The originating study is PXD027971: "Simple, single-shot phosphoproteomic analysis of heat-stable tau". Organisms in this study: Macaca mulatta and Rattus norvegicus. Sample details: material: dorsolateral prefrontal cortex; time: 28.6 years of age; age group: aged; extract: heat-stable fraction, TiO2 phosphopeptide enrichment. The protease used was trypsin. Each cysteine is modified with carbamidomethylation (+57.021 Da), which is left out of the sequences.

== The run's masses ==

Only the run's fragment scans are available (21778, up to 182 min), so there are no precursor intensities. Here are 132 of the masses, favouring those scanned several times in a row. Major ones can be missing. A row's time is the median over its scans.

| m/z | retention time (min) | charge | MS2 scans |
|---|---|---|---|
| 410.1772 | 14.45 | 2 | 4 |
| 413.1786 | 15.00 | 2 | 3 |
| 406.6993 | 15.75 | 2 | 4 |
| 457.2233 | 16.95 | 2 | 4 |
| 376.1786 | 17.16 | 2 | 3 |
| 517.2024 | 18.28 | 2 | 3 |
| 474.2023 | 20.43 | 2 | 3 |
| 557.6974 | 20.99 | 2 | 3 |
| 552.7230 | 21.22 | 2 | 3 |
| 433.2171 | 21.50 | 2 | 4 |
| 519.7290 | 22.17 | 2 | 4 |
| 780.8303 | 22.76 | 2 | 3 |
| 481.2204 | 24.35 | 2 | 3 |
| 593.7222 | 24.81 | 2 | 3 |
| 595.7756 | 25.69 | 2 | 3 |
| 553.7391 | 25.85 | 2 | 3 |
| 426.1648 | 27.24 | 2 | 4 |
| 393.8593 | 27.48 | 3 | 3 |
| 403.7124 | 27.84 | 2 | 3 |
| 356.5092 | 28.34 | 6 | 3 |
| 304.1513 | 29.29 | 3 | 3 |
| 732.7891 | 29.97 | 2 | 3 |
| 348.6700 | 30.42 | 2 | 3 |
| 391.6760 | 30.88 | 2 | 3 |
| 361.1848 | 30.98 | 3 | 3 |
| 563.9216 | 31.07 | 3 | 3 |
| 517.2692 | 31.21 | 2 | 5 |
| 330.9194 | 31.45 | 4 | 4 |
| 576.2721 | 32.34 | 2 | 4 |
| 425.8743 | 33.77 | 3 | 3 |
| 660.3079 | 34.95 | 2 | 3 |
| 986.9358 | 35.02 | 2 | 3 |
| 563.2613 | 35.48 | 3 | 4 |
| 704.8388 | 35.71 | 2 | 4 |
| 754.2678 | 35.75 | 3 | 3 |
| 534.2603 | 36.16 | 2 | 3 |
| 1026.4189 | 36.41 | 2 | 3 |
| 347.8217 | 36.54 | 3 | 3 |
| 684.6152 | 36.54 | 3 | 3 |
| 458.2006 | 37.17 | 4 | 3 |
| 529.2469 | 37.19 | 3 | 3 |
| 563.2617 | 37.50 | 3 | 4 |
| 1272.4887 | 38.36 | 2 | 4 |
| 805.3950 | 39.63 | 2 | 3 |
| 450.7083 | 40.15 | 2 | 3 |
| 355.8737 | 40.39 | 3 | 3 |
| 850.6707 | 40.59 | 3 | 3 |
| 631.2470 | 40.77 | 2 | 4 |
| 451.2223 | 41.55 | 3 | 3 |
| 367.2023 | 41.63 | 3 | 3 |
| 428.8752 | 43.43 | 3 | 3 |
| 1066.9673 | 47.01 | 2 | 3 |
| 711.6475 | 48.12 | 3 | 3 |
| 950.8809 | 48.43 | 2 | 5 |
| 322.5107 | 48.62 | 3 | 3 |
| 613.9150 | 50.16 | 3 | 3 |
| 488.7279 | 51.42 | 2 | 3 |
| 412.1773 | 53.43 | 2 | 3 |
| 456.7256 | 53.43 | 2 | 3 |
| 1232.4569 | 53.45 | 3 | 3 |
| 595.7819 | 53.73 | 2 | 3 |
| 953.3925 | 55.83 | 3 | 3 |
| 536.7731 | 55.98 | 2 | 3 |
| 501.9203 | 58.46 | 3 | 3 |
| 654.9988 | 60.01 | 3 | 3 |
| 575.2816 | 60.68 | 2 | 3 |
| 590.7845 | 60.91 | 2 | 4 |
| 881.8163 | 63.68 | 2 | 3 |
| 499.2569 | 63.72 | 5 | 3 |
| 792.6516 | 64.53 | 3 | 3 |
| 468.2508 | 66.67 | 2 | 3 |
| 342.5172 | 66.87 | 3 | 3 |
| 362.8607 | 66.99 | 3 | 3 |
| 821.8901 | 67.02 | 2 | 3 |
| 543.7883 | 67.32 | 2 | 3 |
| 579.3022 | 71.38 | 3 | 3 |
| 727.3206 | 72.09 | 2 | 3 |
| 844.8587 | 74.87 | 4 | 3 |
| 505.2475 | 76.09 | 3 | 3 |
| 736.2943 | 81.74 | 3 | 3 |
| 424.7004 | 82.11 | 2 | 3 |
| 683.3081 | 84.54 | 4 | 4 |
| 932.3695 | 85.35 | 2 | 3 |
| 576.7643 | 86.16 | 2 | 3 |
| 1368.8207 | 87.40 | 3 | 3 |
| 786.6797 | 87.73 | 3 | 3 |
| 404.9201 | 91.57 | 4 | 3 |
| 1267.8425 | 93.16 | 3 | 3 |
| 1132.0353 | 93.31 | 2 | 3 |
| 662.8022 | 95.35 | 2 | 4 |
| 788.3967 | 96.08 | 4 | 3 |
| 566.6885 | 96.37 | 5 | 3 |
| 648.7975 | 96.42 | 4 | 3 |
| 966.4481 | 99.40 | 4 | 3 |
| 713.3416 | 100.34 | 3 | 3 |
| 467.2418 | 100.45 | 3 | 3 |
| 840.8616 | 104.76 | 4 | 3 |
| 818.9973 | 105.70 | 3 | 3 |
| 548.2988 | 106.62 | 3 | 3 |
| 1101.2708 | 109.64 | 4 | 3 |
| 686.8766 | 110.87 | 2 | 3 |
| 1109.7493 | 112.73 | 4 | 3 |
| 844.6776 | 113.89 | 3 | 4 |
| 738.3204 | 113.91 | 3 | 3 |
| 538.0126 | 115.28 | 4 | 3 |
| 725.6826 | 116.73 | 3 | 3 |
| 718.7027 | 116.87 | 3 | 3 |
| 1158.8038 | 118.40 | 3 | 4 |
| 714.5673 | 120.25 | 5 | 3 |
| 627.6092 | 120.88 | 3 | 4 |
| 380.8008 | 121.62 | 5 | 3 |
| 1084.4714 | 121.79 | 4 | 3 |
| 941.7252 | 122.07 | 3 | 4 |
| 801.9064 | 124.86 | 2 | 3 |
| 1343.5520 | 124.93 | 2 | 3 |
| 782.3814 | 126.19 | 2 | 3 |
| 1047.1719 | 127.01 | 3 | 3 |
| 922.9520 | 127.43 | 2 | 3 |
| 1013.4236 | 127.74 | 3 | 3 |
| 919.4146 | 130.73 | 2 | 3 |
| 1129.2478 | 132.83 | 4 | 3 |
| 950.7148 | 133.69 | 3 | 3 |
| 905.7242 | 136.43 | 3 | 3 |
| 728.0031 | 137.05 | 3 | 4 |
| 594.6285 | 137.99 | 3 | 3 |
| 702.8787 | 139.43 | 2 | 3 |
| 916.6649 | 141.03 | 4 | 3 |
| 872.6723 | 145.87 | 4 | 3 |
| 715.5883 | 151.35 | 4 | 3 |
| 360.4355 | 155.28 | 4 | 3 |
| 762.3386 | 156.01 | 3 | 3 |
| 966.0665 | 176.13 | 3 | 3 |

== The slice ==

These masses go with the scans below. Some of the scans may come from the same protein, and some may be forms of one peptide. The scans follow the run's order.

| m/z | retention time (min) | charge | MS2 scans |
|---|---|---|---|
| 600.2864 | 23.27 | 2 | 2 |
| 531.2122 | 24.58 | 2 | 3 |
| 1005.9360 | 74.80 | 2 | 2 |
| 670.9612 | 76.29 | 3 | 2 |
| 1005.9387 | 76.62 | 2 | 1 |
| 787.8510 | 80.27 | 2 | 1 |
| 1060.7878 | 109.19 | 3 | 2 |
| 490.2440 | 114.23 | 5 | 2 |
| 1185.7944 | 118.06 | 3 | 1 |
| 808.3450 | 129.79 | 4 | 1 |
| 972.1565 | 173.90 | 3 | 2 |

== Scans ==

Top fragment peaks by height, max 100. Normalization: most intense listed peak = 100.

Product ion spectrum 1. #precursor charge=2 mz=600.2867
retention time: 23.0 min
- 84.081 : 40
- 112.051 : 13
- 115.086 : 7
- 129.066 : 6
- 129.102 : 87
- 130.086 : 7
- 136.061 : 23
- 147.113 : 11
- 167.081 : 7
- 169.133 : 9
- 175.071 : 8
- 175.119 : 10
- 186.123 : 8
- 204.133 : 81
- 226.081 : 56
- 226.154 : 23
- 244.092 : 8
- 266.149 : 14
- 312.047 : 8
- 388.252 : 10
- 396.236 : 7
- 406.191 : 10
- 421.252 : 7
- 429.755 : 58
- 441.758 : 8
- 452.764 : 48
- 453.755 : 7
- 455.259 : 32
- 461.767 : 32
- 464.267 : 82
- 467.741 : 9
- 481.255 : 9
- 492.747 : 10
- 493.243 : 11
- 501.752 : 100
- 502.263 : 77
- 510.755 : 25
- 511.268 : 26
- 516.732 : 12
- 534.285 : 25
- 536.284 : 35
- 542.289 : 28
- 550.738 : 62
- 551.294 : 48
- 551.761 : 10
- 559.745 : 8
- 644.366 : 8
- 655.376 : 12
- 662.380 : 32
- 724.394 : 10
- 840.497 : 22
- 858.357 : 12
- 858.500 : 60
Best hit: SSS(+79.97)PVKKSDGK, 98%
Protein: Microtubule-associated protein 1B (EGK_16567, G7MU92)
Fragment annotation:
- y1-H2O, 129.102
- y9-H3PO4^2, 464.267
- y2, 204.133
- y8, 858.500
- y8^2, 429.755
- prec-H3PO4^2, 551.294
- imm(K-NH3), 84.081
- y6, 662.380
- y5, 534.285
- y8-H2O, 840.497
- int PVKKSD, 655.376
- y1, 147.113
- y4, 406.191
- b3-H3PO4, 244.092
- y6-H2O, 644.366
- y2-H2O, 186.123
- b2, 175.071
- y1-NH3, 130.086

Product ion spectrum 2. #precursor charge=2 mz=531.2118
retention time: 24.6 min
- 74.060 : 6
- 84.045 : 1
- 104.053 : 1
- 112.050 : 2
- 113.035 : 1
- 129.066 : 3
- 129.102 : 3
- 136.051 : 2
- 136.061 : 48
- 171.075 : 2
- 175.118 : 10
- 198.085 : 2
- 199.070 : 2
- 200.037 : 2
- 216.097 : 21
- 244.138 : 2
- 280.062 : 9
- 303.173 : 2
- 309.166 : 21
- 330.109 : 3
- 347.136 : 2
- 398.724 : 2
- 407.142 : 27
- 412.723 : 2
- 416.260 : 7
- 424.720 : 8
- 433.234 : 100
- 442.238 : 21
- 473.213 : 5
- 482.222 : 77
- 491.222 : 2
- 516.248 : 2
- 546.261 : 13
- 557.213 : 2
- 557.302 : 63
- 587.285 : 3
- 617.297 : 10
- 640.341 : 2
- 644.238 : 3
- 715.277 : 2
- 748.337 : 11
Best hit: TNMASS(+79.97)SQR, 45% or TNMAS(+79.97)SSQR, 30% or TNMASSS(+79.97)QR, 20%
Localization is not certain.
Protein: Centrin-2 (CETN2, F7HT47)
Fragment annotation (first sequence):
- prec-H3PO4^2, 482.222
- b2, 216.097
- y5-H3PO4, 546.261
- y7-H3PO4, 748.337
- y6-H3PO4, 617.297
- y1, 175.118
- a1, 74.060
- y5, 644.238
- b3-NH3, 330.109
- b3, 347.136
- y4, 557.213
- y6, 715.277
- y2, 303.173
- b2-H2O, 198.085
- b2-NH3, 199.070
- imm(M), 104.053
- imm(Q-NH3), 84.045

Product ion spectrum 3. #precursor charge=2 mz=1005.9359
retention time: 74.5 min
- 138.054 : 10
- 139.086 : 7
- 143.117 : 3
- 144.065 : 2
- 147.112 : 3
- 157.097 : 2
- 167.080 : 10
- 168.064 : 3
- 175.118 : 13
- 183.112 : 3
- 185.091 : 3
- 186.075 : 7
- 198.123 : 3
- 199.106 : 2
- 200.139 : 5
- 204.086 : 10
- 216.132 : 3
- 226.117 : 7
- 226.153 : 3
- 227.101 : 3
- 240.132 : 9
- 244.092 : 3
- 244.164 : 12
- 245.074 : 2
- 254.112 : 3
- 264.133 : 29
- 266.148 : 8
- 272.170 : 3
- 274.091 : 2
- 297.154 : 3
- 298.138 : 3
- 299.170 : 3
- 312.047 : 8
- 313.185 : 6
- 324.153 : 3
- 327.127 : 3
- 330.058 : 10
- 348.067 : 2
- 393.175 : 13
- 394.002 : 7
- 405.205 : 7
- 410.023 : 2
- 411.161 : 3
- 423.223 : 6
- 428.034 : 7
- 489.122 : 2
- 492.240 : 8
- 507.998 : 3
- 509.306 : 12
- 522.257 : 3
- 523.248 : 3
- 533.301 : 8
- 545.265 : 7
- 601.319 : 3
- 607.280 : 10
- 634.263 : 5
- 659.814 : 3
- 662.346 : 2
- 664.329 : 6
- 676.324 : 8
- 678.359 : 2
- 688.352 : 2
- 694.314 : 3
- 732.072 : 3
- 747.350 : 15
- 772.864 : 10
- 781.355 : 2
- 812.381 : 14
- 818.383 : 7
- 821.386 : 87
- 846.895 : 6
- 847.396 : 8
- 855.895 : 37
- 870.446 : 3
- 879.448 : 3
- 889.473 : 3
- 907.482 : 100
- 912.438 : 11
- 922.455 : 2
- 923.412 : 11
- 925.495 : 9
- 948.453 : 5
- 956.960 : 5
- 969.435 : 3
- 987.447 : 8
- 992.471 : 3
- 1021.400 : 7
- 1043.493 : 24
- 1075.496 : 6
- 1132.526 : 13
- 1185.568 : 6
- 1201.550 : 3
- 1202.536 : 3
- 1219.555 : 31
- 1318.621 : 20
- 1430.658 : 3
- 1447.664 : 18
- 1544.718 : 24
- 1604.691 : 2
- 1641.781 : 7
Best hit: TTS(+79.97)PPEVSGYSYEKTER, 70% or T(+79.97)TSPPEVSGYSYEKTER, 20% or TT(+79.97)SPPEVSGYSYEKTER, 5%
Localization is not certain.
Protein: Microtubule-associated protein 1B (EGK_16567, G7MU92)
Fragment annotation (first sequence):
- y14^2, 821.386
- y15-H3PO4^2, 855.895
- y10, 1219.555
- y13, 1544.718
- y11, 1318.621
- y12, 1447.664
- y14-H2O^2, 812.381
- y9, 1132.526
- y1, 175.118
- y7, 912.438
- y13^2, 772.864
- y4, 533.301
- y14, 1641.781
- y3, 405.205
- y8, 1075.496
- int PPEV, 423.223
- prec-H3PO4^2, 956.960
- int PPE, 324.153
- b2-H2O, 185.091
- y12-NH3, 1430.658
- int YEKT, 522.257
- y11^2, 659.814
- y10-H2O, 1201.550
- y10-NH3, 1202.536
- y5, 662.346

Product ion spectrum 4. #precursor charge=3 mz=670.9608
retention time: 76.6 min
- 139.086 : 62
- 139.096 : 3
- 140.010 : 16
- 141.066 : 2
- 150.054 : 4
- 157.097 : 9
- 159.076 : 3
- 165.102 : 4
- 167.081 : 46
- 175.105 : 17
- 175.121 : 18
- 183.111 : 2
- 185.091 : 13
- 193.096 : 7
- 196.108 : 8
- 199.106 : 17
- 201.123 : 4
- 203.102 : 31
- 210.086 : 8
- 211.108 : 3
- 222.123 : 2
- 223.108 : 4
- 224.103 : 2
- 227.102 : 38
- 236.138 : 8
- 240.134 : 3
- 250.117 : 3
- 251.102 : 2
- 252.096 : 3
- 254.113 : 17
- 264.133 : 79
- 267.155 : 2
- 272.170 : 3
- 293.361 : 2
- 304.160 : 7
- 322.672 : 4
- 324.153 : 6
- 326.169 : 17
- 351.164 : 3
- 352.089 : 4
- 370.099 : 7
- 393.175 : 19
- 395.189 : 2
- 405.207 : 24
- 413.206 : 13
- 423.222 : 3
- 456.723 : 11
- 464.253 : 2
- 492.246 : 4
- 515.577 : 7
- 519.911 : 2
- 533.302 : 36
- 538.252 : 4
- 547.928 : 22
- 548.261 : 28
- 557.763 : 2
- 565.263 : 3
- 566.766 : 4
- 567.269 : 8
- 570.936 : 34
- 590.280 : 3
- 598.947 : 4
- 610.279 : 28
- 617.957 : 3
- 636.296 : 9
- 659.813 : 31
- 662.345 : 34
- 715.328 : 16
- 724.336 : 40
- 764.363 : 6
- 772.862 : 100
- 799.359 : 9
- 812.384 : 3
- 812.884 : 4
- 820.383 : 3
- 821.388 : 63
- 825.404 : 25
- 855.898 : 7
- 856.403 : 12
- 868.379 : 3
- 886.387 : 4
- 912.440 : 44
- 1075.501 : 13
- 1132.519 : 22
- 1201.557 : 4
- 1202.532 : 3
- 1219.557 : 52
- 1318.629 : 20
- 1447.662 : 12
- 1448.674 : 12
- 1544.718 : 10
Best hit: TTS(+79.97)PPEVSGYSYEKTER, 95%
Protein: Microtubule-associated protein 1B (EGK_16567, G7MU92)
Fragment annotation:
- y13^2, 772.862
- y14^2, 821.388
- y10, 1219.557
- y7, 912.440
- y12^2, 724.336
- int PE, 227.102
- y4, 533.302
- y5, 662.345
- b2, 203.102
- y11^2, 659.813
- y10^2, 610.279
- y14^3+i, 548.261
- y6, 825.404
- y3, 405.207
- y14^3, 547.928
- y9, 1132.519
- y11, 1318.629
- y1, 175.121
- int PEV, 326.169
- a2, 175.105
- int PE-CO, 199.106
- y12-H2O^2, 715.328
- y6^2, 413.206
- b2-H2O, 185.091
- y8, 1075.501
- y15-H3PO4^2+i, 856.403
- y12, 1447.662
- y12+i, 1448.674
- y7^2, 456.723
- y13, 1544.718
- b3, 370.099
- y15-H3PO4^2, 855.898
- y2, 304.160
- int PPE, 324.153
- y5-H2O^2, 322.672
- b3-H2O, 352.089
- int YS-CO, 223.108
- y9^2, 566.766
- y14-H2O^2+i, 812.884
- y8^2, 538.252
- int PPEV, 423.222
- y14-H2O^2, 812.384
- y10-NH3, 1202.532
- y4^2, 267.155
- int YS, 251.102
- y9-H2O^2, 557.763

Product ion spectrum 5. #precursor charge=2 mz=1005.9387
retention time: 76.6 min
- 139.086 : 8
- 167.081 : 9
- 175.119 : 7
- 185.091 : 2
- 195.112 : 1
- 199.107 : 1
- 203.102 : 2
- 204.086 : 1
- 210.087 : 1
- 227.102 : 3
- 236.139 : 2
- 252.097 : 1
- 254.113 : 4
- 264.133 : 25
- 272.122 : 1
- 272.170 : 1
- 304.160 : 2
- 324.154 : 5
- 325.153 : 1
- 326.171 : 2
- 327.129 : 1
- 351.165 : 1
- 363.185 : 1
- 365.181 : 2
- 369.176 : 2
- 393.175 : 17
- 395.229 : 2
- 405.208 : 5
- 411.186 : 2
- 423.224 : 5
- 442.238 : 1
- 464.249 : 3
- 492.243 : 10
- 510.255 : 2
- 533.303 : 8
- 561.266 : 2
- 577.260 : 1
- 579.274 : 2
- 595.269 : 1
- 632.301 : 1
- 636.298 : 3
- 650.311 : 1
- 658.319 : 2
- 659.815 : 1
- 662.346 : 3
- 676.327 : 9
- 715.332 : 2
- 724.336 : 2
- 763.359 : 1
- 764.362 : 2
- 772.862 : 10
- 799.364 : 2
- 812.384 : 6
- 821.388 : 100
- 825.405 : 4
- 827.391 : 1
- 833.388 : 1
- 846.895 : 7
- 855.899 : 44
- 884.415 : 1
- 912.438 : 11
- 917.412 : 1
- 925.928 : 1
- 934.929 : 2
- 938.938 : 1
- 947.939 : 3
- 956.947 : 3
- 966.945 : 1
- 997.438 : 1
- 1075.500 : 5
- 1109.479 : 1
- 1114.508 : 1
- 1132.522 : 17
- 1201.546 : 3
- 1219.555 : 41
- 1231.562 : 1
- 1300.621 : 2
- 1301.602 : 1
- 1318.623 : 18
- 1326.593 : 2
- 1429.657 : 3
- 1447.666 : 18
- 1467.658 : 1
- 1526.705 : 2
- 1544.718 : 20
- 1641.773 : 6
Same neutral mass as scan 4, in a different charge state and at about the same time. The peaks in common include scan 4's y10, y11, y11^2, y12, y12^2, y13, y13^2 and y14^2.
Best hit: TTS(+79.97)PPEVSGYSYEKTER, 98%
Protein: Microtubule-associated protein 1B (EGK_16567, G7MU92)
Fragment annotation:
- y14^2, 821.388
- y15-H3PO4^2, 855.899
- y10, 1219.555
- y13, 1544.718
- y11, 1318.623
- y12, 1447.666
- y9, 1132.522
- y7, 912.438
- y13^2, 772.862
- y4, 533.303
- y1, 175.119
- y14-H2O^2, 812.384
- y14, 1641.773
- y3, 405.208
- y8, 1075.500
- int PPE, 324.154
- int PPEV, 423.224
- y6, 825.405
- y5, 662.346
- int PE, 227.102
- y12-H2O, 1429.657
- prec-H3PO4^2, 956.947
- y10-H2O, 1201.546
- y2, 304.160
- int PPEVS, 510.255
- int PEV, 326.171
- y12-H2O^2, 715.332
- b2, 203.102
- y13-H2O, 1526.705
- y12^2, 724.336
- b4-H3PO4, 369.176
- b2-H2O, 185.091
- y11-H2O, 1300.621
- int PP, 195.112
- b3-H3PO4, 272.122
- y11^2, 659.815
- y11-NH3, 1301.602
- int PE-CO, 199.107
- b6-H3PO4, 595.269
- y9-H2O, 1114.508

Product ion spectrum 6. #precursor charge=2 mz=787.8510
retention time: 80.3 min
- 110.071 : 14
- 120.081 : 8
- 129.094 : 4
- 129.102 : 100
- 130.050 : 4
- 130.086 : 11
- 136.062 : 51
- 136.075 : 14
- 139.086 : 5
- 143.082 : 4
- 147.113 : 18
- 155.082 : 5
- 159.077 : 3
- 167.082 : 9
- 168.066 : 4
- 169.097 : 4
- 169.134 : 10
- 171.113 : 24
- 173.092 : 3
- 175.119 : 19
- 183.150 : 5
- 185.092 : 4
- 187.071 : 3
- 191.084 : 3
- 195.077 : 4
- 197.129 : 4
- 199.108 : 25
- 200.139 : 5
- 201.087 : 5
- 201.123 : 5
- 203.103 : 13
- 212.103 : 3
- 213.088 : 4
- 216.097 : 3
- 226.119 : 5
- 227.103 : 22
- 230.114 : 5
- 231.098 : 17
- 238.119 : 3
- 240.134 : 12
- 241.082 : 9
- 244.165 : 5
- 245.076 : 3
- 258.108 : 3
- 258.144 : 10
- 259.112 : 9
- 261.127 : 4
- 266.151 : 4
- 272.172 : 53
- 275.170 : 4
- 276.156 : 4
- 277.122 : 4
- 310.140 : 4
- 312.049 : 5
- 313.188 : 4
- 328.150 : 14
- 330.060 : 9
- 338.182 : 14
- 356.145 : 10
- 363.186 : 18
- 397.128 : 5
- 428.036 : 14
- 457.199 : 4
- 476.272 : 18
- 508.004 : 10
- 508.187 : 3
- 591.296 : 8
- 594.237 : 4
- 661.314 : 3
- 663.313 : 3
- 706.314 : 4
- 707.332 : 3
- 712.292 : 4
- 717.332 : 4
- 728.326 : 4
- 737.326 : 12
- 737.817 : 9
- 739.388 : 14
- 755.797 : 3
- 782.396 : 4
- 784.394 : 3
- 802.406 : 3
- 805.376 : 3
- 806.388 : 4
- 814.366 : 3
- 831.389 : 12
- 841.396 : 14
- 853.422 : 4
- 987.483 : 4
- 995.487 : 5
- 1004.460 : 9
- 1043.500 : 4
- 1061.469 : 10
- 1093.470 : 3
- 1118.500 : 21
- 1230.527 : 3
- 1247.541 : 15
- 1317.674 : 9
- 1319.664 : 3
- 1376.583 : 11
Best hit: TPEEGGYSYDISEK, 90%
Protein: Microtubule-associated protein 1B (EGK_16567, G7MU92)
Fragment annotation:
- y1-H2O, 129.102
- b2, 199.108
- a2, 171.113
- y10, 1118.500
- y1, 147.113
- y4, 476.272
- y3, 363.186
- y11, 1247.541
- b3, 328.150
- y7, 841.396
- imm(Y), 136.075
- y13^2, 737.326
- y1-NH3, 130.086
- y12, 1376.583
- int PEE, 356.145
- y9, 1061.469
- y2-H2O, 258.144
- y8, 1004.460
- y5, 591.296
- y13-H2O^2, 728.326
- b4, 457.199
- b3-H2O, 310.140
- y2, 276.156
- y11-NH3, 1230.527

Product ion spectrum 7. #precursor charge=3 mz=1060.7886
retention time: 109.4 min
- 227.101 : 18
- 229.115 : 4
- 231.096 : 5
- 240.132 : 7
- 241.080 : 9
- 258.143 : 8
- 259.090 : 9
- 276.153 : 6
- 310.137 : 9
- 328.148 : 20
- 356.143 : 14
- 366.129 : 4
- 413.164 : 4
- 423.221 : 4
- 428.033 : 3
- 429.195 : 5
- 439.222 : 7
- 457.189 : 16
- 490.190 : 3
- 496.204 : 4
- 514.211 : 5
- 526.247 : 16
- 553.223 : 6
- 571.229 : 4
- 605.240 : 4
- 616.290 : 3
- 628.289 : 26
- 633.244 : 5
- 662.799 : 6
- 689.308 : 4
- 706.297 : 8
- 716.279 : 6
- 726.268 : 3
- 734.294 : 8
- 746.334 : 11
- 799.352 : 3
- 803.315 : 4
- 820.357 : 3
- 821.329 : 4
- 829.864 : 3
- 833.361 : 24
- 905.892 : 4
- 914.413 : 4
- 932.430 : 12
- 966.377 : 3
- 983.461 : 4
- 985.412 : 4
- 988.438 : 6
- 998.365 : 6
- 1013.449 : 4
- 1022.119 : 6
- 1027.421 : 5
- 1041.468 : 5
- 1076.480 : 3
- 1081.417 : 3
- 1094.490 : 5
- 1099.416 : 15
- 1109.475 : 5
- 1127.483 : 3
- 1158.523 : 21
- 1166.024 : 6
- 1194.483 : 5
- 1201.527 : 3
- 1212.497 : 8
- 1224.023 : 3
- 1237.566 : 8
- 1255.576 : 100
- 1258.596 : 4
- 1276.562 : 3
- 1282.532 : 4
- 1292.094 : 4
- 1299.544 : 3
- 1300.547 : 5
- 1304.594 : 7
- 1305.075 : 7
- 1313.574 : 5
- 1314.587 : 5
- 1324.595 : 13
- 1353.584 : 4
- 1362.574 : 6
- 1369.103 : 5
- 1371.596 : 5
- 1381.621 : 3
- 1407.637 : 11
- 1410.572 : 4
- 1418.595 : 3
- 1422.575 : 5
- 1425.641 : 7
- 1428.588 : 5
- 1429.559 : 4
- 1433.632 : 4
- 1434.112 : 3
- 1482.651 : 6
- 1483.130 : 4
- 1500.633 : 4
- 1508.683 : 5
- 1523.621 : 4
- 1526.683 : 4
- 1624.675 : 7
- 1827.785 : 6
Against scan 6, the neutral mass is about 1605.66 Da heavier. The peaks in common include that scan's b3, b4 and y2.
Best hit: TPEEGGYSYDISEKTTS(+79.97)PPEVSGYSYEK, 99%
Protein: Microtubule-associated protein 1B (EGK_16567, G7MU92)
Fragment annotation:
- y11, 1255.576
- y11^2, 628.289
- y7, 833.361
- y10, 1158.523
- b3, 328.148
- int PE, 227.101
- b4, 457.189
- y4, 526.247
- b10, 1099.416
- int PEE, 356.143
- y12-H3PO4, 1324.595
- y8, 932.430
- y6, 746.334
- b3-H2O, 310.137
- int EE-H2O, 241.080
- int EE, 259.090
- a7, 706.297
- y11-H2O, 1237.566
- b7, 734.294
- b11, 1212.497
- y2-H2O, 258.143
- y13-H3PO4, 1425.641
- y14, 1624.675
- y2, 276.153
- b17-H3PO4, 1827.785
- y24^2, 1362.574
- b6-H2O, 553.223
- y12-H3PO4^2, 662.799
- b7-H2O, 716.279
- a4, 429.195
- b5, 514.211
- b12+i, 1300.547
- int PEEGGY, 633.244
- b11-H2O, 1194.483
- y24-H3PO4^2, 1313.574
- y18^2, 1041.468
- y12, 1422.575
- int EE-CO, 231.096
- y24-H2O^2, 1353.584
- int SYD, 366.129
- y13, 1523.621
- int DI, 229.115
- y5, 689.308
- b6, 571.229
- b5-H2O, 496.204
- y14-H3PO4, 1526.683
- b13-H2O, 1410.572
- int PEEG, 413.164
- y8-H2O, 914.413
- b8-H2O, 803.315
- b8, 821.329
- int PPEV, 423.221
- b9-H2O, 966.377
- y21^2, 1224.023
- b12, 1299.544
- b15-H2O^2, 820.357
- y25-NH3^2, 1418.595

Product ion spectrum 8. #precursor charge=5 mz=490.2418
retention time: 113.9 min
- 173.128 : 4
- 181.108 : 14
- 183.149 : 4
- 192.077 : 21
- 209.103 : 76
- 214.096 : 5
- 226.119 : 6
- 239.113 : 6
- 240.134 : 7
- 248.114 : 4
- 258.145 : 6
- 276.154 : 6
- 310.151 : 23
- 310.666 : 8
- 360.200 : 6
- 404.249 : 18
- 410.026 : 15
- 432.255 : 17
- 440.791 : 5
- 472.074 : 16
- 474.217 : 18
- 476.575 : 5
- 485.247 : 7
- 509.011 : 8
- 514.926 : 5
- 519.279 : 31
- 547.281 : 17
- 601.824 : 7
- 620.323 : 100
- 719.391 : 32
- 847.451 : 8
Best hit: AHTPQS(+79.97)PHKHLGTQGAVTDKEK, 75% or AHTPQSPHKHLGT(+79.97)QGAVTDKEK, 10%
Localization is not certain.
Protein: IQ motif and SEC7 domain-containing protein 3 (IQSEC3, F7HP69)
Fragment annotation (first sequence):
- y5, 620.323
- b2, 209.103
- y6, 719.391
- y4, 519.279
- b3, 310.151
- y3, 404.249
- int TDKE, 474.217
- a2, 181.108
- y5^2, 310.666
- y8, 847.451
- y2-H2O, 258.145
- int PQ, 226.119
- int HT, 239.113
- y6^2, 360.200
- y2, 276.154

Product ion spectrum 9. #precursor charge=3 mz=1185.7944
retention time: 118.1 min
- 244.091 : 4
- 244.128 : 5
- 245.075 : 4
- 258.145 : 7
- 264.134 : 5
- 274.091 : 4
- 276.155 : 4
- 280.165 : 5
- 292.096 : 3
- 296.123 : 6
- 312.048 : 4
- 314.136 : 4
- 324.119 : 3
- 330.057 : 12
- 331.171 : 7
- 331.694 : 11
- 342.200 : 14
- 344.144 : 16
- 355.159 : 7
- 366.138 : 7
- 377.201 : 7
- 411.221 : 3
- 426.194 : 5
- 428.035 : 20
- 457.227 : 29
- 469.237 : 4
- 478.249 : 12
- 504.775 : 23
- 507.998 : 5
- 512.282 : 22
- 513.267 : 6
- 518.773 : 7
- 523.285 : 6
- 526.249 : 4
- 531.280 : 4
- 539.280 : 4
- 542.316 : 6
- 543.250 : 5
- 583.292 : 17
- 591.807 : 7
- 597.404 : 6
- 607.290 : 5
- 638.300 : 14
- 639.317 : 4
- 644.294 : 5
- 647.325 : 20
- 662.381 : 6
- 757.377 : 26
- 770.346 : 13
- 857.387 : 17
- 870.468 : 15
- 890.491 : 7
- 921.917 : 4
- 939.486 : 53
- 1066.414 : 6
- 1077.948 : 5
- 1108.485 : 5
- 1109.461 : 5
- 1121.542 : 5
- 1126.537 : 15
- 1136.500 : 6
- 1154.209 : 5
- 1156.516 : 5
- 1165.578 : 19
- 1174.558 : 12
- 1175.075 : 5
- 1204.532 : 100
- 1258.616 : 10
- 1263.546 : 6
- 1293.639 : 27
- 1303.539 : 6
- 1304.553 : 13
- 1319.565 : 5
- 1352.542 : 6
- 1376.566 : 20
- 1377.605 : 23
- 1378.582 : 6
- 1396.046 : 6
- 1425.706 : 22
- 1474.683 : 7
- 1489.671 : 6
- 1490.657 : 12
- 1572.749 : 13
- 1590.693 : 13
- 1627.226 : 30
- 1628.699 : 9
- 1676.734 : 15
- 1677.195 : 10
Best hit: LLDDIS(+79.97)NGYDDS(+79.97)EDGGHTLGDPSYSYETTEK with an M+2 precursor, 65% or LLDDISNGY(+79.97)DDS(+79.97)EDGGHTLGDPSYSYETTEK with an M+2 precursor, 15%
Localization is not certain.
Protein: Microtubule-associated protein 1B (EGK_16567, G7MU92), if the peptide is right
Fragment annotation (first sequence):
- y10, 1204.532
- b4, 457.227
- y12, 1376.566
- y7, 857.387
- int LDD, 344.144
- b3, 342.200
- y14, 1590.693
- y6, 770.346
- y4, 478.249
- y3, 377.201
- y2-H2O, 258.145
- y13, 1489.671
- y11, 1319.565
- y20-H3PO4^2, 1077.948
- y5, 607.290
- y2, 276.155

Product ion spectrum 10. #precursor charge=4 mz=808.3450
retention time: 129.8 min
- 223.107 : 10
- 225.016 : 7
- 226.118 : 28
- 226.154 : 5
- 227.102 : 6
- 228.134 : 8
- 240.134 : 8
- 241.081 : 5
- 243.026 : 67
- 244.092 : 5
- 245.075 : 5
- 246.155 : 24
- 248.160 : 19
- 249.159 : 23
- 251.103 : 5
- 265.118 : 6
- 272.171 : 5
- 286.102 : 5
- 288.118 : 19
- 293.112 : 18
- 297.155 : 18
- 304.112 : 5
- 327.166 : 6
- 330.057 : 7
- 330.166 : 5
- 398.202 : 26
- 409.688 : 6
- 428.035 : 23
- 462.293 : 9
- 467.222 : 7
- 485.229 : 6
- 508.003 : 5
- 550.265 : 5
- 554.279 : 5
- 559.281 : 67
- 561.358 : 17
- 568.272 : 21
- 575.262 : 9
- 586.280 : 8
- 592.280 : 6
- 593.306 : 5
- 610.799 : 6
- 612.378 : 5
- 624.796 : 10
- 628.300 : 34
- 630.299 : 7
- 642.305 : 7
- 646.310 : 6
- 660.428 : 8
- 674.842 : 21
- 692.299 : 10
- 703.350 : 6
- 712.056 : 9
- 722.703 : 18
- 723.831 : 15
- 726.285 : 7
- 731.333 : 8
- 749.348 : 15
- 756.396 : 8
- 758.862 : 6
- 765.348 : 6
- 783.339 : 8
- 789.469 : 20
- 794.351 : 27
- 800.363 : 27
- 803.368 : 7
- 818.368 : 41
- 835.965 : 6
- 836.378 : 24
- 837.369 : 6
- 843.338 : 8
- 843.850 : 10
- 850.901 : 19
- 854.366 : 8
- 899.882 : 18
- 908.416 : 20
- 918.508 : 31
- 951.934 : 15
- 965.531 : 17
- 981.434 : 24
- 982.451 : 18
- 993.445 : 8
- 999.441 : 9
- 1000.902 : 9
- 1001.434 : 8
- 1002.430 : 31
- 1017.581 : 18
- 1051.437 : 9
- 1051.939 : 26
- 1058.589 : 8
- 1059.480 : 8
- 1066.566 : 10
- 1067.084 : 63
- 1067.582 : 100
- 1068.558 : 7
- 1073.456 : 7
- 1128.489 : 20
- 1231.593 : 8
Best hit: TPQASTYSYETS(+79.97)DLCYTAEKKS(+79.97)PSEAR, 65% or TPQASTYSYET(+79.97)SDLCYTAEKKS(+79.97)PSEAR, 20%
Localization is not certain.
Protein: Microtubule-associated protein 1B (EGK_16567, G7MU92)
Fragment annotation (first sequence):
- y5, 559.281
- b8-H2O, 818.368
- y6-H3PO4, 628.300
- y17^2, 1051.939
- b4, 398.202
- b9-H2O, 981.434
- b8, 836.378
- y2, 246.155
- b6-H2O, 568.272
- y12-H3PO4^2, 674.842
- b10, 1128.489
- int SEA, 288.118
- int PQA, 297.155
- y12^2, 723.831
- b7, 749.348
- y4-NH3^2, 223.107
- b9, 999.441
- y7, 854.366
- b7-H2O, 731.333
- y7-H3PO4, 756.396
- b6, 586.280
- b5-H2O, 467.222
- y11^2, 642.305
- y6, 726.285
- b3, 327.166
- b5, 485.229
- y11-H3PO4^2, 593.306

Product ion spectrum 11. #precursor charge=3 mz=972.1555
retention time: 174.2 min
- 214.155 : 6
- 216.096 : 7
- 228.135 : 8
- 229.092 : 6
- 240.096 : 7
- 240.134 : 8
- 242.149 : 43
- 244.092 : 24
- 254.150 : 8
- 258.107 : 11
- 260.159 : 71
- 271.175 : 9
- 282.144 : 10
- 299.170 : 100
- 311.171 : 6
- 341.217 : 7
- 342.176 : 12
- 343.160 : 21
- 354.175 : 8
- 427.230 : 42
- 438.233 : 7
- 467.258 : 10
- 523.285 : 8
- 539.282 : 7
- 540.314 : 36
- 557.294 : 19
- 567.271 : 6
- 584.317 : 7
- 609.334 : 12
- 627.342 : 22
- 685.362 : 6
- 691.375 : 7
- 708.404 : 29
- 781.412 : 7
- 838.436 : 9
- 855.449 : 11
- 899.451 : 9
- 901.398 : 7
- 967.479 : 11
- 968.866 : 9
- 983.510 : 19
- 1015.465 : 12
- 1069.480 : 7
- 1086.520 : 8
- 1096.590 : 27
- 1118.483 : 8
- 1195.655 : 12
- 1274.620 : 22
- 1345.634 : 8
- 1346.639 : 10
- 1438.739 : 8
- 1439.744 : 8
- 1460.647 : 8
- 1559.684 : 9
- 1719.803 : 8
Best hit: NAIQLSVEQLVNEMASDDNKINN(+0.98)LLQ, 30% or NAIQLSVEQLVNEMASDDNKIN(+0.98)NLLQ, 30% or NAIQLSVEQLVNEMASDDN(+0.98)KINNLLQ, 25%
Localization is not certain.
Protein: A-kinase anchor protein 5 (AKAP5, H9EXM2)
Fragment annotation (first sequence):
- b3, 299.170
- y2, 260.159
- y2-H2O, 242.149
- b4, 427.230
- b5, 540.314
- b7-H2O, 708.404
- b10, 1096.590
- int NE, 244.092
- b6, 627.342
- y11, 1274.620
- int VNE, 343.160
- b9, 983.510
- b6-H2O, 609.334
- b11, 1195.655
- b8, 855.449
- int EQ, 258.107
- y12+i, 1346.639
- b3-NH3, 282.144
- a3, 271.175
- b8-NH3, 838.436
- b13+i, 1439.744
- y19-NH3^2, 1086.520
- y15, 1719.803
- b5-NH3, 523.285
- b13, 1438.739
- int IN, 228.135
- y12, 1345.634
- y16-NH3^2, 901.398
- int QLV, 341.217
- int EQ-H2O, 240.096
- int NE-CO, 216.096

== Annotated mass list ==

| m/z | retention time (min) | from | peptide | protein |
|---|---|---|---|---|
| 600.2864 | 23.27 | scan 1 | SSS(+79.97)PVKKSDGK | Microtubule-associated protein 1B (G7MU92) |
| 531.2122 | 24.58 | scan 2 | TNMASS(+79.97)SQR (site uncertain) | CETN2 |
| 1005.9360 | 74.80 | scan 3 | TTS(+79.97)PPEVSGYSYEKTER (site uncertain) | Microtubule-associated protein 1B (G7MU92) |
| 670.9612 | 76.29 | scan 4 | TTS(+79.97)PPEVSGYSYEKTER | Microtubule-associated protein 1B (G7MU92) |
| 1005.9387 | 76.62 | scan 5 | TTS(+79.97)PPEVSGYSYEKTER | Microtubule-associated protein 1B (G7MU92) |
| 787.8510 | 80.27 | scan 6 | TPEEGGYSYDISEK | Microtubule-associated protein 1B (G7MU92) |
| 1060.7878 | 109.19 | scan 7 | TPEEGGYSYDISEKTTS(+79.97)PPEVSGYSYEK | Microtubule-associated protein 1B (G7MU92) |
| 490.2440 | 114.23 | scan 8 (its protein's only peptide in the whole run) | AHTPQS(+79.97)PHKHLGTQGAVTDKEK (site uncertain) | IQSEC3 (rests on one peptide) |
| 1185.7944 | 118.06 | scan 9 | LLDDIS(+79.97)NGYDDS(+79.97)EDGGHTLGDPSYSYETTEK with an M+2 precursor (uncertain) | Microtubule-associated protein 1B (G7MU92), if the peptide is right |
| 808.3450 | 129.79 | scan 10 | TPQASTYSYETS(+79.97)DLCYTAEKKS(+79.97)PSEAR (site uncertain) | Microtubule-associated protein 1B (G7MU92) |
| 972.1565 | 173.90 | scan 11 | NAIQLSVEQLVNEMASDDNKINN(+0.98)LLQ (site uncertain) | AKAP5 |

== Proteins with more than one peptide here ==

- Scans 1, 3, 4, 5, 6, 7 and 10: 5 peptides of Microtubule-associated protein 1B (EGK_16567, G7MU92). These scans cover residues 1949-1979, 2051-2077 and 2254-2264 of its 2468 residues. Scan 9 may belong here too.